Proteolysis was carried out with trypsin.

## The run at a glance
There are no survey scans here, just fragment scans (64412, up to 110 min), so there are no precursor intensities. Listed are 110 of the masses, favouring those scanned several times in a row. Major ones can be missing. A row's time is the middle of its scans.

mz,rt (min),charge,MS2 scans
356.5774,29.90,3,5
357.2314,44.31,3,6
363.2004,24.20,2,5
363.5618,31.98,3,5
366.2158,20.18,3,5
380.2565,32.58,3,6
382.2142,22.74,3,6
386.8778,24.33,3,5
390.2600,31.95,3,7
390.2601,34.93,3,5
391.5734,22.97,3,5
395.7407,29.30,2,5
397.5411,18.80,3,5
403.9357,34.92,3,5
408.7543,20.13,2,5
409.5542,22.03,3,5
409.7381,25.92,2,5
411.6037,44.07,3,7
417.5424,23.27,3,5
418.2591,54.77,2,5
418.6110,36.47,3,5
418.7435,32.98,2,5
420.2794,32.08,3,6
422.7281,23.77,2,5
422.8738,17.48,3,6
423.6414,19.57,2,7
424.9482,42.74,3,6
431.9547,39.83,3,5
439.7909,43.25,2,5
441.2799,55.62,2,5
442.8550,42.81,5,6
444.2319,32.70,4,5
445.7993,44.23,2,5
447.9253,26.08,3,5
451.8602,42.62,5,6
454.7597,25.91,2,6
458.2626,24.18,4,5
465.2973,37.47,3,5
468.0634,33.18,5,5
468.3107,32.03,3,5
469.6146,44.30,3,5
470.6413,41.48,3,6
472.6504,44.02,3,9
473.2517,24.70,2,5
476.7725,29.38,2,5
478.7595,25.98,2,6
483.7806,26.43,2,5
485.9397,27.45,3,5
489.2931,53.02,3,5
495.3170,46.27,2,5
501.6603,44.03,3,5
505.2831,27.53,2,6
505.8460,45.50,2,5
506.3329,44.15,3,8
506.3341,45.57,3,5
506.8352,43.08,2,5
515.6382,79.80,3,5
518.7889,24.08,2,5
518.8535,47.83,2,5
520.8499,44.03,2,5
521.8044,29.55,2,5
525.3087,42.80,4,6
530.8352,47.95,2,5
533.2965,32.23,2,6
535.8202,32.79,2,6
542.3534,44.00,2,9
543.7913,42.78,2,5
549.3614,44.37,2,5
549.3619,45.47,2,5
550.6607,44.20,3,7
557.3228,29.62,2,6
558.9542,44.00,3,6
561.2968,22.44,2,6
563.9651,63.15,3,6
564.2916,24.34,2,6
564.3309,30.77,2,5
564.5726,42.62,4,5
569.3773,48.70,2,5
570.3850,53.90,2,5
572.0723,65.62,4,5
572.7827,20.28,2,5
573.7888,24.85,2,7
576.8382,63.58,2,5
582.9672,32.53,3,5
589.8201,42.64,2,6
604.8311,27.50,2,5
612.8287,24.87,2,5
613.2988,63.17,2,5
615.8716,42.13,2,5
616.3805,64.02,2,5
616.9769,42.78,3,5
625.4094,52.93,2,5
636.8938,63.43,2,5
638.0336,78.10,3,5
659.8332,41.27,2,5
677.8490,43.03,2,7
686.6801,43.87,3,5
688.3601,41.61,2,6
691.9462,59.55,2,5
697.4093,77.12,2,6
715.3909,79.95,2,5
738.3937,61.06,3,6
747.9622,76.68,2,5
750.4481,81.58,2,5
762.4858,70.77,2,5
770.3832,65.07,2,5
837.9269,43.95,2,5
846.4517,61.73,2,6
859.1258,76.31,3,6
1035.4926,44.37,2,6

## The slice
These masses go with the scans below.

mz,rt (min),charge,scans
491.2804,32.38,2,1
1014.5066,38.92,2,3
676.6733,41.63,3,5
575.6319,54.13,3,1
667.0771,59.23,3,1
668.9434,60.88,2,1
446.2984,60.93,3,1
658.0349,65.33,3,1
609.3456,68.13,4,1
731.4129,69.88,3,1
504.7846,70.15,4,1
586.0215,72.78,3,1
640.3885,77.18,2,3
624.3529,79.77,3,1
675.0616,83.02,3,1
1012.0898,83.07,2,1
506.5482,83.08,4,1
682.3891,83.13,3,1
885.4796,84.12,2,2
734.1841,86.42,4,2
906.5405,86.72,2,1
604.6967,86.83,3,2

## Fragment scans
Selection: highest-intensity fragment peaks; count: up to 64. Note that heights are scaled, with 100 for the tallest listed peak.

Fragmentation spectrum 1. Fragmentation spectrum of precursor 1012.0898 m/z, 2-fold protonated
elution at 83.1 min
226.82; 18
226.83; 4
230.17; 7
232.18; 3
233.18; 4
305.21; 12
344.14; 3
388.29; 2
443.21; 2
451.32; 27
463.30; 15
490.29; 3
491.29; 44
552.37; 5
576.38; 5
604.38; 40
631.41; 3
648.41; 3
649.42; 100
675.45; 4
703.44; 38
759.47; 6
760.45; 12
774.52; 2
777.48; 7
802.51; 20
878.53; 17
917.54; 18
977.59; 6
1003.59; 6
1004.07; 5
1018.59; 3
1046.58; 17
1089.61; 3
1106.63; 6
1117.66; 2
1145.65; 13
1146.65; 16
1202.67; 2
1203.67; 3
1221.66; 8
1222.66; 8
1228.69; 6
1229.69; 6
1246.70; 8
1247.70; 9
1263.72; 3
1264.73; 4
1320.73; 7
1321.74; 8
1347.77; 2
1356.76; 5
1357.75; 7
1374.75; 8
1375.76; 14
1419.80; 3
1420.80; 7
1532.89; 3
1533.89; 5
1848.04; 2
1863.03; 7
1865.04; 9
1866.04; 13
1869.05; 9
First choice: (tmtpro)-WLVVDEVTQPTK(tmtpro)
Conf.: very strong, 99%
Could also be: none in contention
Assignments: 451.32 -> y1 | 552.37 -> y2 | 649.42 -> y3 | 777.48 -> y4 | 878.53 -> y5 | 977.59 -> y6 | 1106.63 -> y7 | 1221.66 -> y8 | 1320.73 -> y9 | 1419.80 -> y10 | 1532.89 -> y11 | 491.29 -> b1 | 604.38 -> b2 | 703.44 -> b3 | 802.51 -> b4 | 917.54 -> b5 | 1046.58 -> b6 | 1145.65 -> b7 | 1246.70 -> b8 | 1374.75 -> b9 | 631.41 -> y3-H2O | 759.47 -> y4-H2O | 760.45 -> y4-NH3 | 1089.61 -> y7-NH3 | 1228.69 -> b8-H2O | 463.30 -> a1 | 576.38 -> a2 | 675.45 -> a3 | 774.52 -> a4 | 1018.59 -> a6 | 1117.66 -> a7 | 344.14 -> internal-VDE | 443.21 -> internal-VVDE | 305.21 -> whole tag | 1146.65 -> b7 isotope | 1222.66 -> y8 isotope | 1229.69 -> b8-H2O isotope | 1247.70 -> b8 isotope | 1321.74 -> y9 isotope

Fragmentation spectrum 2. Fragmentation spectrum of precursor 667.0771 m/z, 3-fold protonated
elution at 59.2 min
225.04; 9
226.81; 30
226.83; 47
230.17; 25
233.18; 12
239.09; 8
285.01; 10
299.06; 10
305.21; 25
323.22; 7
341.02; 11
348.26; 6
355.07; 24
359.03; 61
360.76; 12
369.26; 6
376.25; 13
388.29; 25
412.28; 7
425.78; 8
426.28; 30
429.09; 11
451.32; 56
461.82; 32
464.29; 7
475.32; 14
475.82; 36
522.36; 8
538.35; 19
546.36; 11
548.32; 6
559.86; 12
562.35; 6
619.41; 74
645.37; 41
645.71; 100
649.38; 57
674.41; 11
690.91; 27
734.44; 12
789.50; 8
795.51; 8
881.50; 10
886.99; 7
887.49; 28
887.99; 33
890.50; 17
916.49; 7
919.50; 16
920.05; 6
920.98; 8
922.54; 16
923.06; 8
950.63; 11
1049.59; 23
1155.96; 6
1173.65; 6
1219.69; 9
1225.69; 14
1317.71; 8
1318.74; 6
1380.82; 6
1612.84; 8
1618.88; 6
First choice: (tmtpro)-K(tmtpro)NVPAFDPAK(tmtpro)
Conf.: very strong, 99%
Could also be: none in contention
Assignments: 451.32 -> y1 | 522.36 -> y2 | 619.41 -> y3 | 734.44 -> y4 | 881.50 -> y5 | 1049.59 -> y7 | 369.26 -> b1++ | 426.28 -> b2++ | 950.63 -> b3 | 475.82 -> b3++ | 559.86 -> b5++ | 1380.82 -> b7 | 690.91 -> b7++ | 305.21 -> whole tag

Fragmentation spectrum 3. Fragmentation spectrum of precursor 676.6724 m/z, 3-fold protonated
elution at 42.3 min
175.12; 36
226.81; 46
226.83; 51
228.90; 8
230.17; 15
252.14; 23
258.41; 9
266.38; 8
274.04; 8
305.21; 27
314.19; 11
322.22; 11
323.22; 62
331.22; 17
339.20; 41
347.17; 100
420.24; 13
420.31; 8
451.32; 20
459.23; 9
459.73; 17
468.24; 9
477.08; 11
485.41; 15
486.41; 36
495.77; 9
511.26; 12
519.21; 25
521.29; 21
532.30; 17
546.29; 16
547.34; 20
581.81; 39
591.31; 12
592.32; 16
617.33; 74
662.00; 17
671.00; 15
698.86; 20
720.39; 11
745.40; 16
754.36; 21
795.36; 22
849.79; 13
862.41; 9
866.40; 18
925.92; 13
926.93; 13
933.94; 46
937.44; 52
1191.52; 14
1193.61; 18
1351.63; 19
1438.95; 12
First choice: (tmtpro)-RTDAQNTAAYIGN(deam)GDR
Conf.: very strong, 99%
Could also be: none in contention
Assignments: 175.12 -> y1 | 347.17 -> y3 | 519.21 -> y5 | 795.36 -> y7 | 866.40 -> y8 | 937.44 -> y9 | 1351.63 -> y13 | 339.20 -> b3++ | 495.77 -> b6++ | 546.29 -> b7++ | 581.81 -> b8++ | 617.33 -> b9++ | 698.86 -> b10++ | 671.00 -> p-NH3+++ | 305.21 -> whole tag

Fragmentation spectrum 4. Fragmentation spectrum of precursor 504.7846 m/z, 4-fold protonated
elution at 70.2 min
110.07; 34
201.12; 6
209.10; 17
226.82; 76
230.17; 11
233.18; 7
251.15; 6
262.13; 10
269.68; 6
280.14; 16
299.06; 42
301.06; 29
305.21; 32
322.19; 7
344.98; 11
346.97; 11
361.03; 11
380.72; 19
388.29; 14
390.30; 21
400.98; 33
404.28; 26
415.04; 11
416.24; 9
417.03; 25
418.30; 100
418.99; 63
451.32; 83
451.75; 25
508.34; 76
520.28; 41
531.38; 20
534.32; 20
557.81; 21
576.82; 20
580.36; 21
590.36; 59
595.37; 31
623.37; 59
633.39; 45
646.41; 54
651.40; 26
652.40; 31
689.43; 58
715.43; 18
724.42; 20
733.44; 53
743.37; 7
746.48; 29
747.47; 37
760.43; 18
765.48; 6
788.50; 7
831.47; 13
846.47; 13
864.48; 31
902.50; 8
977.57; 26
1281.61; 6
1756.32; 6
First choice: (tmtpro)-IIDSMIHAAHN(deam)GK(tmtpro)
Conf.: very strong, 99%
Could also be: none in contention
Assignments: 451.32 -> y1 | 508.34 -> y2 | 623.37 -> y3 | 760.43 -> y4 | 380.72 -> y4++ | 831.47 -> y5 | 416.24 -> y5++ | 902.50 -> y6 | 451.75 -> y6++ | 520.28 -> y7++ | 576.82 -> y8++ | 743.37 -> y11++ | 418.30 -> b1 | 531.38 -> b2 | 646.41 -> b3 | 733.44 -> b4 | 864.48 -> b5 | 977.57 -> b6 | 557.81 -> b7++ | 715.43 -> b4-H2O | 846.47 -> b5-H2O | 390.30 -> a1 | 209.10 -> internal-HA | 251.15 -> internal-IH | 280.14 -> internal-HAA | 322.19 -> internal-IHA | 110.07 -> imm(H) | 305.21 -> whole tag

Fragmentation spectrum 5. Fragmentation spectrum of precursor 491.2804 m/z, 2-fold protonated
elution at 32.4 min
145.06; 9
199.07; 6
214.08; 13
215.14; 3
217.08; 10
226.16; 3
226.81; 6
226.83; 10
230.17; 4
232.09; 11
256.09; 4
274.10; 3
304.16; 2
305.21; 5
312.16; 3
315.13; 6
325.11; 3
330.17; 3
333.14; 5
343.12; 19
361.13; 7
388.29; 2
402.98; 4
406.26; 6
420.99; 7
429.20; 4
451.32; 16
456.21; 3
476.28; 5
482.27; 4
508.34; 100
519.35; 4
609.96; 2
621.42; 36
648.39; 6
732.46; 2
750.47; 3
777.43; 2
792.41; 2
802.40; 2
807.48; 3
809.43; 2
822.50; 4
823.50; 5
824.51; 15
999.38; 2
First choice: SGSELGK(tmtpro)
Conf.: very strong, 98%
Could also be: none in contention
Assignments: 451.32 -> y1 | 508.34 -> y2 | 621.42 -> y3 | 750.47 -> y4 | 145.06 -> b2 | 232.09 -> b3 | 361.13 -> b4 | 732.46 -> y4-H2O | 214.08 -> b3-H2O | 343.12 -> b4-H2O | 456.21 -> b5-H2O | 333.14 -> a4 | 482.27 -> p-H2O++ | 199.07 -> internal-SE-H2O | 217.08 -> internal-SE | 256.09 -> internal-GSE-H2O | 274.10 -> internal-GSE | 312.16 -> internal-SEL-H2O | 330.17 -> internal-SEL | 305.21 -> whole tag

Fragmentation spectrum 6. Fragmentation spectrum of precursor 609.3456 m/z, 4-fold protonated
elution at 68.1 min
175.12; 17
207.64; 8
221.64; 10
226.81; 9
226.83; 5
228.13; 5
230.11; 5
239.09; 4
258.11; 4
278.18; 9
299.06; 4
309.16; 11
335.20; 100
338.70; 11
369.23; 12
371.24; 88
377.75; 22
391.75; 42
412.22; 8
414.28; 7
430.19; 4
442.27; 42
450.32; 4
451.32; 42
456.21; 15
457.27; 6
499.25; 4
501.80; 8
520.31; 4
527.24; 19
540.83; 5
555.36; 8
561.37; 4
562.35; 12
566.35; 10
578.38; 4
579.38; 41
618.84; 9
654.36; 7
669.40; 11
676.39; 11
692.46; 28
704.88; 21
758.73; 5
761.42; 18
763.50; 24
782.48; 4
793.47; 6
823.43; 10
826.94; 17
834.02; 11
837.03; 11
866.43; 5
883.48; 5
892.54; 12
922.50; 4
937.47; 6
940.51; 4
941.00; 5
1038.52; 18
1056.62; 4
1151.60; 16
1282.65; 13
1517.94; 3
First choice: (tmtpro)-HLNIMITAGPTREPLDPVR
Conf.: very strong, 99%
Could also be: none in contention
Assignments: 175.12 -> y1 | 371.24 -> y3 | 618.84 -> y11++ | 654.36 -> y12++ | 704.88 -> y13++ | 761.42 -> y14++ | 826.94 -> y15++ | 883.48 -> y16++ | 940.51 -> y17++ | 442.27 -> b1 | 221.64 -> b1++ | 555.36 -> b2 | 278.18 -> b2++ | 669.40 -> b3 | 335.20 -> b3++ | 782.48 -> b4 | 391.75 -> b4++ | 457.27 -> b5++ | 414.28 -> a1 | 228.13 -> internal-LN | 230.11 -> internal-TAG
Probably mixed in: (tmtpro)-SQVGM(ox)VLNLDK(tmtpro), 3+, precursor 610.02. Ions: 451.32 -> y1 | 520.31 -> b2 | 566.35 -> y2 | 676.39 -> b4 | 793.47 -> y4 | 823.43 -> b5 | 922.50 -> b6

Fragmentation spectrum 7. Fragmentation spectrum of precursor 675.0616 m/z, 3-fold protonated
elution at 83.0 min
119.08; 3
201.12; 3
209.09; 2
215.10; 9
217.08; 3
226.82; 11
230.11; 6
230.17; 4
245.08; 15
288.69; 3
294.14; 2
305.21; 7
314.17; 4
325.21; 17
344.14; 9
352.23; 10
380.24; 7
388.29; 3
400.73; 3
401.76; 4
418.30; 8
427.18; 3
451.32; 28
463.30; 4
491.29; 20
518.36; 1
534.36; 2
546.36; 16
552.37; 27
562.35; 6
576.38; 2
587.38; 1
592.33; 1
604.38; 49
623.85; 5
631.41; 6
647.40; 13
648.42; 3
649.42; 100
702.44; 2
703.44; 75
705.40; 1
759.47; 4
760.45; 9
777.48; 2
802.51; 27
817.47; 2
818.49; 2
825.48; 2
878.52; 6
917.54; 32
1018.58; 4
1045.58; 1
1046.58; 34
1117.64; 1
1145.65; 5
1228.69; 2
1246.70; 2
Same neutral mass as scan 1, in a different charge state and at about the same time. The peaks in common include that scan's b6, b7, b8, y1, y2, y3, y4 and y5.
First choice: (tmtpro)-WLVVDEVTQPTK(tmtpro)
Conf.: very strong, 99%
Could also be: none in contention
Assignments: 451.32 -> y1 | 552.37 -> y2 | 649.42 -> y3 | 325.21 -> y3++ | 777.48 -> y4 | 878.52 -> y5 | 491.29 -> b1 | 604.38 -> b2 | 703.44 -> b3 | 802.51 -> b4 | 917.54 -> b5 | 1046.58 -> b6 | 1145.65 -> b7 | 1246.70 -> b8 | 534.36 -> y2-H2O | 631.41 -> y3-H2O | 759.47 -> y4-H2O | 760.45 -> y4-NH3 | 380.24 -> y4-H2O++ | 1228.69 -> b8-H2O | 463.30 -> a1 | 576.38 -> a2 | 1018.58 -> a6 | 201.12 -> internal-VT | 215.10 -> internal-VD | 217.08 -> internal-DE-CO | 230.11 -> internal-TQ | 245.08 -> internal-DE | 314.17 -> internal-VVD | 344.14 -> internal-VDE | 305.21 -> whole tag

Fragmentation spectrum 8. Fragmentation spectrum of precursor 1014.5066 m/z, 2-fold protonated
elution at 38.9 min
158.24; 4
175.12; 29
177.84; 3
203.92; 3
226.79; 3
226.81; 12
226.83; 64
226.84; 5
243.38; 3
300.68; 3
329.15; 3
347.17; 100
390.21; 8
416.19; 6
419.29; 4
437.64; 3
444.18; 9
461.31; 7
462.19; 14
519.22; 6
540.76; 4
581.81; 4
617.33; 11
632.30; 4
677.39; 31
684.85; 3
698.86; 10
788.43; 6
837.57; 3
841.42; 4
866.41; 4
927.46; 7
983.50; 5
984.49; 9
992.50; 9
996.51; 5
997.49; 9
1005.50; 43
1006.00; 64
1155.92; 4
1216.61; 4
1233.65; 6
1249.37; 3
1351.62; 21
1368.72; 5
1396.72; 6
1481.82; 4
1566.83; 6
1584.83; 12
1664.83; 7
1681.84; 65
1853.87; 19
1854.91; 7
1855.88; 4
The same neutral mass as scan 3, at another charge, but 3 min earlier. Shared peaks include scan 3's b8++, b9++, b10++, y1, y3, y5, y8 and y13.
First choice: (tmtpro)-RTDAQNTAAYIGN(deam)GDR
Conf.: very strong, 99%
Could also be: none in contention
Assignments: 175.12 -> y1 | 347.17 -> y3 | 462.19 -> y4 | 519.22 -> y5 | 632.30 -> y6 | 866.41 -> y8 | 1351.62 -> y13 | 461.31 -> b1 | 677.39 -> b3 | 581.81 -> b8++ | 1233.65 -> b9 | 617.33 -> b9++ | 1396.72 -> b10 | 698.86 -> b10++ | 1566.83 -> b12 | 1681.84 -> b13 | 841.42 -> b13++ | 1853.87 -> b15 | 927.46 -> b15++ | 329.15 -> y3-H2O | 444.18 -> y4-H2O | 1216.61 -> b9-NH3 | 1664.83 -> b13-NH3 | 1368.72 -> a10 | 1005.50 -> p-H2O++ | 1006.00 -> p-NH3++

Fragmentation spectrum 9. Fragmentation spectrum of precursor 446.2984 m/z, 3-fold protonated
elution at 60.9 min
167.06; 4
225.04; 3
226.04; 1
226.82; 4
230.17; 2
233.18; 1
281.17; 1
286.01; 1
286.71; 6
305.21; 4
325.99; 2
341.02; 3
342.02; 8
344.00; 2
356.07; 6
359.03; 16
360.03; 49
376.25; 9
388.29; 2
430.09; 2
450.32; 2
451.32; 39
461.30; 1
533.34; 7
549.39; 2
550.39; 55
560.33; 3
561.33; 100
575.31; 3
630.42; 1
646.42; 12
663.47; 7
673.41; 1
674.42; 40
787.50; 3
First choice: (tmtpro)-AANIIVK(tmtpro)
Conf.: strong, 95%
Could also be: none in contention
Assignments: 451.32 -> y1 | 550.39 -> y2 | 663.47 -> y3 | 376.25 -> b1 | 561.33 -> b3 | 674.42 -> b4 | 787.50 -> b5 | 533.34 -> a3 | 646.42 -> a4 | 305.21 -> whole tag

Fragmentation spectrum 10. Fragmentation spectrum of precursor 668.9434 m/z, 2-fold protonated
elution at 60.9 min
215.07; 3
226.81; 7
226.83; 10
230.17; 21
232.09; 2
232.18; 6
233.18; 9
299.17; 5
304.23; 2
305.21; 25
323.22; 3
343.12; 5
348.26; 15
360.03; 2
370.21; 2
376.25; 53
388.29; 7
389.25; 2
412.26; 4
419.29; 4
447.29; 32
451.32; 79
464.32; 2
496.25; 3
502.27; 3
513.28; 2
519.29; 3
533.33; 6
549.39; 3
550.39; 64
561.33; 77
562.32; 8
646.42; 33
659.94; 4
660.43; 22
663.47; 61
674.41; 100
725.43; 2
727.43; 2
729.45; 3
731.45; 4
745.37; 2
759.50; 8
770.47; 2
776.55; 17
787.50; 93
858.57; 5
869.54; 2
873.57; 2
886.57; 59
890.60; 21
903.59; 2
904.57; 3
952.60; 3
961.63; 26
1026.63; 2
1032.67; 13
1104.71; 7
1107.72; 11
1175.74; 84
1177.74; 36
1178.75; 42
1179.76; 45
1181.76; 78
Same neutral mass as scan 9, at another charge and at about the same time. Shared peaks include scan 9's b1, b3, b4, b5, y1, y2 and y3.
First choice: (tmtpro)-AANIIVK(tmtpro)
Conf.: very strong, 99%
Could also be: none in contention
Assignments: 451.32 -> y1 | 550.39 -> y2 | 663.47 -> y3 | 776.55 -> y4 | 890.60 -> y5 | 961.63 -> y6 | 376.25 -> b1 | 447.29 -> b2 | 561.33 -> b3 | 674.41 -> b4 | 787.50 -> b5 | 886.57 -> b6 | 873.57 -> y5-NH3 | 770.47 -> b5-NH3 | 869.54 -> b6-NH3 | 348.26 -> a1 | 419.29 -> a2 | 533.33 -> a3 | 646.42 -> a4 | 759.50 -> a5 | 858.57 -> a6 | 659.94 -> p-H2O++ | 660.43 -> p-NH3++ | 299.17 -> internal-ANI | 412.26 -> internal-ANII | 305.21 -> whole tag

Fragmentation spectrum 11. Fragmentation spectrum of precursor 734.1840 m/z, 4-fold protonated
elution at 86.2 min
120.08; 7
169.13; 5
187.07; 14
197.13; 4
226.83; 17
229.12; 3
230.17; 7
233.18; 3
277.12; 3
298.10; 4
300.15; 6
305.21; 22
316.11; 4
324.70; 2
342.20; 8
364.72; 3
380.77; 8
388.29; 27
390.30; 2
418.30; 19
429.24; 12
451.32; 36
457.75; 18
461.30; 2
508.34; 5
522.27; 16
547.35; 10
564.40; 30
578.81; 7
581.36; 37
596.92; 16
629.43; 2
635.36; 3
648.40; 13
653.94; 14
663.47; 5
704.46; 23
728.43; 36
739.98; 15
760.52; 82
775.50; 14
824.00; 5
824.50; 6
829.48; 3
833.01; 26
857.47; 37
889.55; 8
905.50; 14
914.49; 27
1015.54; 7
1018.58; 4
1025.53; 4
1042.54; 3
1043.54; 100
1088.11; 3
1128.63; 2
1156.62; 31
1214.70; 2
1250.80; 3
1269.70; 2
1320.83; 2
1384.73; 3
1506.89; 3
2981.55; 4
First choice: (tmtpro)-LYFEGELIDAATNK(tmtpro)PVIK(tmtpro)
Conf.: very strong, 99%
Could also be: none in contention
Assignments: 451.32 -> y1 | 564.40 -> y2 | 663.47 -> y3 | 760.52 -> y4 | 380.77 -> y4++ | 596.92 -> y5++ | 653.94 -> y6++ | 704.46 -> y7++ | 739.98 -> y8++ | 775.50 -> y9++ | 833.01 -> y10++ | 889.55 -> y11++ | 418.30 -> b1 | 581.36 -> b2 | 728.43 -> b3 | 857.47 -> b4 | 914.49 -> b5 | 1043.54 -> b6 | 1156.62 -> b7 | 1269.70 -> b8 | 1384.73 -> b9 | 824.00 -> y10-H2O++ | 824.50 -> y10-NH3++ | 1025.53 -> b6-H2O | 390.30 -> a1 | 829.48 -> a4 | 1015.54 -> a6 | 1128.63 -> a7 | 169.13 -> internal-PV-CO | 187.07 -> internal-EG | 197.13 -> internal-PV | 229.12 -> internal-ID | 277.12 -> internal-FE | 298.10 -> internal-EGE-H2O | 300.15 -> internal-GEL | 316.11 -> internal-EGE | 342.20 -> internal-LID | 547.35 -> internal-NK(tmtpro) | 629.43 -> internal-K(tmtpro)PV | 648.40 -> internal-TNK(tmtpro) | 120.08 -> imm(F) | 305.21 -> whole tag

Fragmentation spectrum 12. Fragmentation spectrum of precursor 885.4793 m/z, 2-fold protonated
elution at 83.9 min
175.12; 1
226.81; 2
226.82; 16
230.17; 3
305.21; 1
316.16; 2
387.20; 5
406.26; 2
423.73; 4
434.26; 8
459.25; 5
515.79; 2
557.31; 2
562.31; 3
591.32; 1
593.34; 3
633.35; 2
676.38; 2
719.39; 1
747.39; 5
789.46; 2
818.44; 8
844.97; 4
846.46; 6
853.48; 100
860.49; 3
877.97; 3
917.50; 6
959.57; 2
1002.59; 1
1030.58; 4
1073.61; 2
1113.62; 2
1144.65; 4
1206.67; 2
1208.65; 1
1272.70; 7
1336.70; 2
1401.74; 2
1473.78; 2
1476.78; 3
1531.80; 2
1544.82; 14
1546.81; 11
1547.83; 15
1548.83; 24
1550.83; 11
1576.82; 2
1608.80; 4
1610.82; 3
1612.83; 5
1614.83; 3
First choice: (tmtpro)-EQANVALM(ox)FLTGR
Conf.: strong, 90%
Could also be: none in contention
Assignments: 175.12 -> y1 | 593.34 -> y5 | 1208.65 -> y11 | 1336.70 -> y12 | 434.26 -> b1 | 562.31 -> b2 | 633.35 -> b3 | 747.39 -> b4 | 846.46 -> b5 | 917.50 -> b6 | 1030.58 -> b7 | 316.16 -> y3-NH3 | 676.38 -> y6-CH4SO | 789.46 -> y7-CH4SO | 860.49 -> y8-CH4SO | 959.57 -> y9-CH4SO | 1073.61 -> y10-CH4SO | 1144.65 -> y11-CH4SO | 1272.70 -> y12-CH4SO | 1113.62 -> b8-CH4SO | 406.26 -> a1 | 719.39 -> a4 | 1002.59 -> a7 | 853.48 -> p-CH4SO++ | 305.21 -> whole tag

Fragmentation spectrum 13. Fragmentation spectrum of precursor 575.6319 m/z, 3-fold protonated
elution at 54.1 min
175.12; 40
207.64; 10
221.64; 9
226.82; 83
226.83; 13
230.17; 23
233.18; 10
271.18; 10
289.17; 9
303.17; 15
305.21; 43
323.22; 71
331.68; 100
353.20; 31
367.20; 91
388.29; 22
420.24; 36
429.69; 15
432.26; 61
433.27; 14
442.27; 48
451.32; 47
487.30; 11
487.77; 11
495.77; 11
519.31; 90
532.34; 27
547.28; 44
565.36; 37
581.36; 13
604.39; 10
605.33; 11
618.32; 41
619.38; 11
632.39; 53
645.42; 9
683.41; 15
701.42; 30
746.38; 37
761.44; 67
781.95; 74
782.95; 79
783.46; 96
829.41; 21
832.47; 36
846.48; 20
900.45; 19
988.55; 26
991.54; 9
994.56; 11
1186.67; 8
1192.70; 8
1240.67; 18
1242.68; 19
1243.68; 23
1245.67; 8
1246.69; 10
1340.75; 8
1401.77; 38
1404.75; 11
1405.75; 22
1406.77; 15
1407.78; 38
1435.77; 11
First choice: (tmtpro)-DVLEAM(ox)QADSGIR
Conf.: very strong, 99%
Could also be: none in contention
Assignments: 175.12 -> y1 | 432.26 -> y4 | 547.28 -> y5 | 618.32 -> y6 | 746.38 -> y7 | 420.24 -> b1 | 519.31 -> b2 | 632.39 -> b3 | 761.44 -> b4 | 832.47 -> b5 | 271.18 -> y2-NH3 | 829.41 -> y8-CH4SO | 900.45 -> y9-CH4SO | 604.39 -> a3 | 305.21 -> whole tag

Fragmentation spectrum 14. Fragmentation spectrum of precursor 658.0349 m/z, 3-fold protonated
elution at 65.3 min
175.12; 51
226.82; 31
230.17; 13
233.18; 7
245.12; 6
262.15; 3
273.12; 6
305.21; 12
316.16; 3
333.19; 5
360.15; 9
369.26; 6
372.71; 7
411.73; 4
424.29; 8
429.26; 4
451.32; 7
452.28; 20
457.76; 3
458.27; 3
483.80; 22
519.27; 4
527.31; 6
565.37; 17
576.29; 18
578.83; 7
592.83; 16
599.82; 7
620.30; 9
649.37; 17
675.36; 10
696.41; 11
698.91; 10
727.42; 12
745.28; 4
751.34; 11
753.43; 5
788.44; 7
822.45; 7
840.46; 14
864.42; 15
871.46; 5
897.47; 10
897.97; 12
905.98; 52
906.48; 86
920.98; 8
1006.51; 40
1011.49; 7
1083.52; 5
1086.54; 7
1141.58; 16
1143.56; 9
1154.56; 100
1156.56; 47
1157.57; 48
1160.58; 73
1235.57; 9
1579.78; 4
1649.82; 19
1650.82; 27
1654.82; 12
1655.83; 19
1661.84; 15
First choice: (tmtpro)-K(tmtpro)NDSMLVGWASR
Conf.: very strong, 99%
Could also be: none in contention
Assignments: 175.12 -> y1 | 262.15 -> y2 | 333.19 -> y3 | 519.27 -> y4 | 576.29 -> y5 | 675.36 -> y6 | 788.44 -> y7 | 1006.51 -> y9 | 1235.57 -> y11 | 369.26 -> b1++ | 483.80 -> b3++ | 527.31 -> b4++ | 592.83 -> b5++ | 649.37 -> b6++ | 698.91 -> b7++ | 727.42 -> b8++ | 245.12 -> y2-NH3 | 316.16 -> y3-NH3 | 305.21 -> whole tag
Probably mixed in: (tmtpro)-FIMGSVSDR, 2+, precursor 658.35. Ions: 565.37 -> b2 | 620.30 -> y6 | 696.41 -> b3 | 751.34 -> y7 | 753.43 -> b4 | 840.46 -> b5 | 864.42 -> y8 | 1141.58 -> b8

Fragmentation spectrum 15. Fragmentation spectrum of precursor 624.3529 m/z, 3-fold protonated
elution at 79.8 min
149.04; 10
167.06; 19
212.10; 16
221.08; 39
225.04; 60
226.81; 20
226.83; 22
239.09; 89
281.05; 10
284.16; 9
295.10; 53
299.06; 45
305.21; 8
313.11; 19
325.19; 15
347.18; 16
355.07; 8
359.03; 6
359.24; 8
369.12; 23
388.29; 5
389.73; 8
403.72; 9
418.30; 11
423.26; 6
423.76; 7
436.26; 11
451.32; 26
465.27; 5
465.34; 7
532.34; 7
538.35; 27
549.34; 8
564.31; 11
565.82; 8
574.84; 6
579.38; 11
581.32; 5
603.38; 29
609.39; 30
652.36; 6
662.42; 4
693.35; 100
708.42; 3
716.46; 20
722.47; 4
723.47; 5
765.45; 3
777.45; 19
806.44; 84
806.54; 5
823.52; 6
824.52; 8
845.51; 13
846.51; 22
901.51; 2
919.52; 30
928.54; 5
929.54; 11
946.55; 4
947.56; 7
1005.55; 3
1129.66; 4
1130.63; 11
First choice: not identified
A peptide near this m/z would explain some peaks: (tmtpro)-INALETVTIASK(tmtpro), 3+, precursor 623.38. Ions: 451.32 -> y1 | 532.34 -> b2 | 538.35 -> y2 | 603.38 -> b3 | 609.39 -> y3 | 716.46 -> b4 | 722.47 -> y4 | 823.52 -> y5 | 845.51 -> b5 | 946.55 -> b6

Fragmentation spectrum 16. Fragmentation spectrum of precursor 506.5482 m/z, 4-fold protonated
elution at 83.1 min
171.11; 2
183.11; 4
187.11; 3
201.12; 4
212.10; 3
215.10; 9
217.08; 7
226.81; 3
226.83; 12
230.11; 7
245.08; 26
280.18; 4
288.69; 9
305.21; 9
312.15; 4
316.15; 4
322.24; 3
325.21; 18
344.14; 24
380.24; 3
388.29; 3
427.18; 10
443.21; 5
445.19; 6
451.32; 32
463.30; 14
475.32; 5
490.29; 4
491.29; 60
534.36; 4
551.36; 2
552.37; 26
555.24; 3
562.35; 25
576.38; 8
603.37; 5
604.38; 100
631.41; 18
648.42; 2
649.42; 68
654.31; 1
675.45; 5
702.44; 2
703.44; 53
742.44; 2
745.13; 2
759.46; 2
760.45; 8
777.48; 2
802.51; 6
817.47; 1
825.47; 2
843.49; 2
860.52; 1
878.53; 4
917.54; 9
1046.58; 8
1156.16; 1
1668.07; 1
The same neutral mass as scan 7, in a different charge state and at about the same time. The peaks in common include scan 7's b5, b6, y1, y2, y3, y3++, y4 and y5.
First choice: (tmtpro)-WLVVDEVTQPTK(tmtpro)
Conf.: very strong, 99%
Could also be: none in contention
Assignments: 451.32 -> y1 | 552.37 -> y2 | 649.42 -> y3 | 325.21 -> y3++ | 777.48 -> y4 | 878.53 -> y5 | 491.29 -> b1 | 604.38 -> b2 | 703.44 -> b3 | 802.51 -> b4 | 917.54 -> b5 | 1046.58 -> b6 | 534.36 -> y2-H2O | 631.41 -> y3-H2O | 760.45 -> y4-NH3 | 380.24 -> y4-H2O++ | 860.52 -> y5-H2O | 463.30 -> a1 | 576.38 -> a2 | 675.45 -> a3 | 183.11 -> internal-VT-H2O | 187.11 -> internal-VD-CO | 201.12 -> internal-VT | 212.10 -> internal-TQ-H2O | 215.10 -> internal-VD | 217.08 -> internal-DE-CO | 230.11 -> internal-TQ | 245.08 -> internal-DE | 344.14 -> internal-VDE | 443.21 -> internal-VVDE | 445.19 -> internal-DEVT | 305.21 -> whole tag

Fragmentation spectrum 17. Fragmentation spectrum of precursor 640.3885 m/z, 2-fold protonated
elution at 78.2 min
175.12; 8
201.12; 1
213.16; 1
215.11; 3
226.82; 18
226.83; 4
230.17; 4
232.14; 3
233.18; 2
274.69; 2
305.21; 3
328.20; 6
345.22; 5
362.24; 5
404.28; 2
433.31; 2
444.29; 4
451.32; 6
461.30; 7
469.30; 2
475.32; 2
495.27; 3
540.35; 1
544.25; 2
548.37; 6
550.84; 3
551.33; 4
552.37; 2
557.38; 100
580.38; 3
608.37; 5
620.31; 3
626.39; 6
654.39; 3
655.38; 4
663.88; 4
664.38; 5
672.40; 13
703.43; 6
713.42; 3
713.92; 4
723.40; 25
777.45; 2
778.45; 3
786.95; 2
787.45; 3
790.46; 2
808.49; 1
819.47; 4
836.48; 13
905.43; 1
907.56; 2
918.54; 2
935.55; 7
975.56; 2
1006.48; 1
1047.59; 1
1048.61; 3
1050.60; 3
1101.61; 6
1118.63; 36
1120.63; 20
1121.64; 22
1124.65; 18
First choice: unassigned

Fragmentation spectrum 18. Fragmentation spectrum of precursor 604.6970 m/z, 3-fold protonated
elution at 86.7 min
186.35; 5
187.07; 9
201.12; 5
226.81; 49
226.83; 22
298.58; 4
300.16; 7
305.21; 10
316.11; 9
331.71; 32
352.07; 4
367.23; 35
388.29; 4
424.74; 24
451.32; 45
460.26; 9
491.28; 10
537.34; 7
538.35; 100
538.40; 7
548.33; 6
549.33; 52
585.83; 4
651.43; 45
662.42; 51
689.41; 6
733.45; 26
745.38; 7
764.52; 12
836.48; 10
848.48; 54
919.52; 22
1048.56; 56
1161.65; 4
First choice: (tmtpro)-PFLADAELLSK(tmtpro)
Conf.: very strong, 99%
Could also be: none in contention
Assignments: 451.32 -> y1 | 538.35 -> y2 | 651.43 -> y3 | 764.52 -> y4 | 549.33 -> b2 | 662.42 -> b3 | 733.45 -> b4 | 848.48 -> b5 | 919.52 -> b6 | 1048.56 -> b7 | 1161.65 -> b8 | 187.07 -> internal-AD | 201.12 -> internal-LS | 300.16 -> internal-LAD | 316.11 -> internal-DAE | 305.21 -> whole tag

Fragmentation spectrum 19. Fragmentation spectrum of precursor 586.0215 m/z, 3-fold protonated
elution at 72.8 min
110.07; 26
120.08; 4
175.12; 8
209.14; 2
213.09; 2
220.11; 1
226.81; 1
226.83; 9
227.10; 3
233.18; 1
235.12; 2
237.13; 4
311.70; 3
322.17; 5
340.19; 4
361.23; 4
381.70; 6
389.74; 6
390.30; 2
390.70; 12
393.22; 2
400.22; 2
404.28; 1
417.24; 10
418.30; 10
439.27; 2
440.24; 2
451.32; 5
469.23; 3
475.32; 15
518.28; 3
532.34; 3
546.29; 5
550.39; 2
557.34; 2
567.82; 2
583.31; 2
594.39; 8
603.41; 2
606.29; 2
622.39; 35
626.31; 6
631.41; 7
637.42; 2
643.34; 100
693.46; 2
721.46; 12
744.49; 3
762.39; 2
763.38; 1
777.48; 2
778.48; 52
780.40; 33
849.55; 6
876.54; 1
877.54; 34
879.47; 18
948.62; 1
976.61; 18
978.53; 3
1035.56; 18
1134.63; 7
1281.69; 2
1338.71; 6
First choice: (tmtpro)-VAGVIPDYSVK(tmtpro)
Conf.: strong, 90%
Could also be: none in contention
Assignments: 451.32 -> y1 | 550.39 -> y2 | 637.42 -> y3 | 404.28 -> b1 | 475.32 -> b2 | 532.34 -> b3 | 631.41 -> b4 | 744.49 -> b5 | 603.41 -> a4
Probably mixed in: (tmtpro)-IGFVGVVHPELER, 3+, precursor 586.01. Ions: 175.12 -> y1 | 417.24 -> y3 | 546.29 -> y4 | 622.39 -> b3 | 643.34 -> y5 | 721.46 -> b4 | 778.48 -> b5 | 780.40 -> y6 | 877.54 -> b6 | 879.47 -> y7 | 976.61 -> b7 | 978.53 -> y8 | 1035.56 -> y9 | 1134.63 -> y10 | 1281.69 -> y11 | 1338.71 -> y12

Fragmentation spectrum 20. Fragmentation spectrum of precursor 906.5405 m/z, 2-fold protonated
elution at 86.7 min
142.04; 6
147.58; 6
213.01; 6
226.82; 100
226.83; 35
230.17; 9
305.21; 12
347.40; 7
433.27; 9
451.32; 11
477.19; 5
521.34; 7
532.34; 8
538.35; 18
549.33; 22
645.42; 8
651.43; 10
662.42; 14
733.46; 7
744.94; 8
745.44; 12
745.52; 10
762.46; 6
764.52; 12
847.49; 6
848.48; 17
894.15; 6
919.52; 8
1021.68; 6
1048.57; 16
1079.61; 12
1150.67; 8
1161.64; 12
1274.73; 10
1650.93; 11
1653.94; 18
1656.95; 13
Same neutral mass as scan 18, at another charge and at about the same time. Shared peaks include that scan's b5, b6, b7, b8, y1, y2, y3 and y4.
First choice: (tmtpro)-PFLADAELLSK(tmtpro)
Conf.: very strong, 99%
Could also be: none in contention
Assignments: 451.32 -> y1 | 538.35 -> y2 | 651.43 -> y3 | 764.52 -> y4 | 1079.61 -> y7 | 1150.67 -> y8 | 549.33 -> b2 | 662.42 -> b3 | 733.46 -> b4 | 848.48 -> b5 | 919.52 -> b6 | 1048.57 -> b7 | 1161.64 -> b8 | 1274.73 -> b9 | 521.34 -> a2 | 305.21 -> whole tag

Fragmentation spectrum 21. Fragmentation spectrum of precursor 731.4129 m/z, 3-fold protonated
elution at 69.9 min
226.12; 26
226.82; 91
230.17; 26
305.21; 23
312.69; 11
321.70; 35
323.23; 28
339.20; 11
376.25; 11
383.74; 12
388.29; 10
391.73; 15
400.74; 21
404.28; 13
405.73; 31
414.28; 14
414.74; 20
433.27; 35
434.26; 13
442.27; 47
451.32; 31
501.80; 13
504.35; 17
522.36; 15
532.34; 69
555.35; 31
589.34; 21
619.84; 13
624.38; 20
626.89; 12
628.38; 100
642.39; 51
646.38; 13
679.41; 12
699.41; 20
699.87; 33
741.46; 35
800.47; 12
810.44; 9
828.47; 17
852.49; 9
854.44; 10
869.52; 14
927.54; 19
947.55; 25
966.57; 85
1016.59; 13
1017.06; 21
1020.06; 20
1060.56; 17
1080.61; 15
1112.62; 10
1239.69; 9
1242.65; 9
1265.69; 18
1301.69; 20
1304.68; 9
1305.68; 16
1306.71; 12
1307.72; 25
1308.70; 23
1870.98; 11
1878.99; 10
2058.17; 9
First choice: (tmtpro)-HLSWVGQNPQLPAATLR
Conf.: very strong, 99%
Could also be: none in contention
Assignments: 628.38 -> y6 | 741.46 -> y7 | 869.52 -> y8 | 966.57 -> y9 | 1080.61 -> y10 | 1265.69 -> y12 | 442.27 -> b1 | 555.35 -> b2 | 642.39 -> b3 | 321.70 -> b3++ | 828.47 -> b4 | 414.74 -> b4++ | 927.54 -> b5 | 1112.62 -> b7 | 852.49 -> y8-NH3 | 810.44 -> y15-H2O++ | 624.38 -> b3-H2O | 312.69 -> b3-H2O++ | 405.73 -> b4-H2O++ | 1305.68 -> b9-H2O | 414.28 -> a1 | 800.47 -> a4 | 226.12 -> internal-PQ | 339.20 -> internal-PQL | 305.21 -> whole tag

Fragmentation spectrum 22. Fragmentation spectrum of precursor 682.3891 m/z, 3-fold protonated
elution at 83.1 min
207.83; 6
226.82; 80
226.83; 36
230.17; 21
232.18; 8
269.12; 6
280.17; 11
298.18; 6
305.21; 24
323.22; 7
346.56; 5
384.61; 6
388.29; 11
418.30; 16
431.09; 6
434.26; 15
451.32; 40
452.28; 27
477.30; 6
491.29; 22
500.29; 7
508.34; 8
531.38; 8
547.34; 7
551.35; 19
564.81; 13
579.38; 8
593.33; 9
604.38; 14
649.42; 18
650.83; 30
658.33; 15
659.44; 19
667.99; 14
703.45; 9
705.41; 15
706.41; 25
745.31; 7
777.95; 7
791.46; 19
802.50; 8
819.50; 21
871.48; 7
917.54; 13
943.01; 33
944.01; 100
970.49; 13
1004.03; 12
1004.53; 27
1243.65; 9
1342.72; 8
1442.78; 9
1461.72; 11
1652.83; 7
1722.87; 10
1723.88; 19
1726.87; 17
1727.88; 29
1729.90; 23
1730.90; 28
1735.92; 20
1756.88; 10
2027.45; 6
First choice: (tmtpro)-WLVVDEVTQPTK(tmtpro) with a sodium ion in place of a proton (+21.982 Da); the site is not settled
Conf.: weak, 40%
Could also be: another sequence or form [weak, 60%]
Assignments: 451.32 -> y1 | 649.42 -> y3 | 564.81 -> y7++ | 1243.65 -> y8 | 1342.72 -> y9 | 777.95 -> y11++ | 491.29 -> b1 | 604.38 -> b2 | 703.45 -> b3 | 802.50 -> b4 | 917.54 -> b5 | 305.21 -> whole tag

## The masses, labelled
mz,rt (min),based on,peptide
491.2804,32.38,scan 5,SGSELGK(tmtpro)
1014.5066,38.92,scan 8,(tmtpro)-RTDAQNTAAYIGN(deam)GDR
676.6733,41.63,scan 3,(tmtpro)-RTDAQNTAAYIGN(deam)GDR
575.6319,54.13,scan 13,(tmtpro)-DVLEAM(ox)QADSGIR
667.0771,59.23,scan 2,(tmtpro)-K(tmtpro)NVPAFDPAK(tmtpro)
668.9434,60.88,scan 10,(tmtpro)-AANIIVK(tmtpro)
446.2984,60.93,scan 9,(tmtpro)-AANIIVK(tmtpro)
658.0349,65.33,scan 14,(tmtpro)-K(tmtpro)NDSMLVGWASR
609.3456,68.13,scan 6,(tmtpro)-HLNIMITAGPTREPLDPVR
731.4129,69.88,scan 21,(tmtpro)-HLSWVGQNPQLPAATLR
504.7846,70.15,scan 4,(tmtpro)-IIDSMIHAAHN(deam)GK(tmtpro)
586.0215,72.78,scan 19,(tmtpro)-VAGVIPDYSVK(tmtpro)
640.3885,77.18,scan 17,unknown
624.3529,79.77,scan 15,unknown
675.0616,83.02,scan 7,(tmtpro)-WLVVDEVTQPTK(tmtpro)
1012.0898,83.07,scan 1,(tmtpro)-WLVVDEVTQPTK(tmtpro)
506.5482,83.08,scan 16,(tmtpro)-WLVVDEVTQPTK(tmtpro)
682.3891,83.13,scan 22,(tmtpro)-WLVVDEVTQPTK(tmtpro) + a sodium ion in place of a proton (+21.982 Da) (site open) (only a guess)
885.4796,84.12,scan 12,(tmtpro)-EQANVALM(ox)FLTGR
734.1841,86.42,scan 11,(tmtpro)-LYFEGELIDAATNK(tmtpro)PVIK(tmtpro)
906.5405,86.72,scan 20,(tmtpro)-PFLADAELLSK(tmtpro)
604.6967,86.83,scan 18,(tmtpro)-PFLADAELLSK(tmtpro)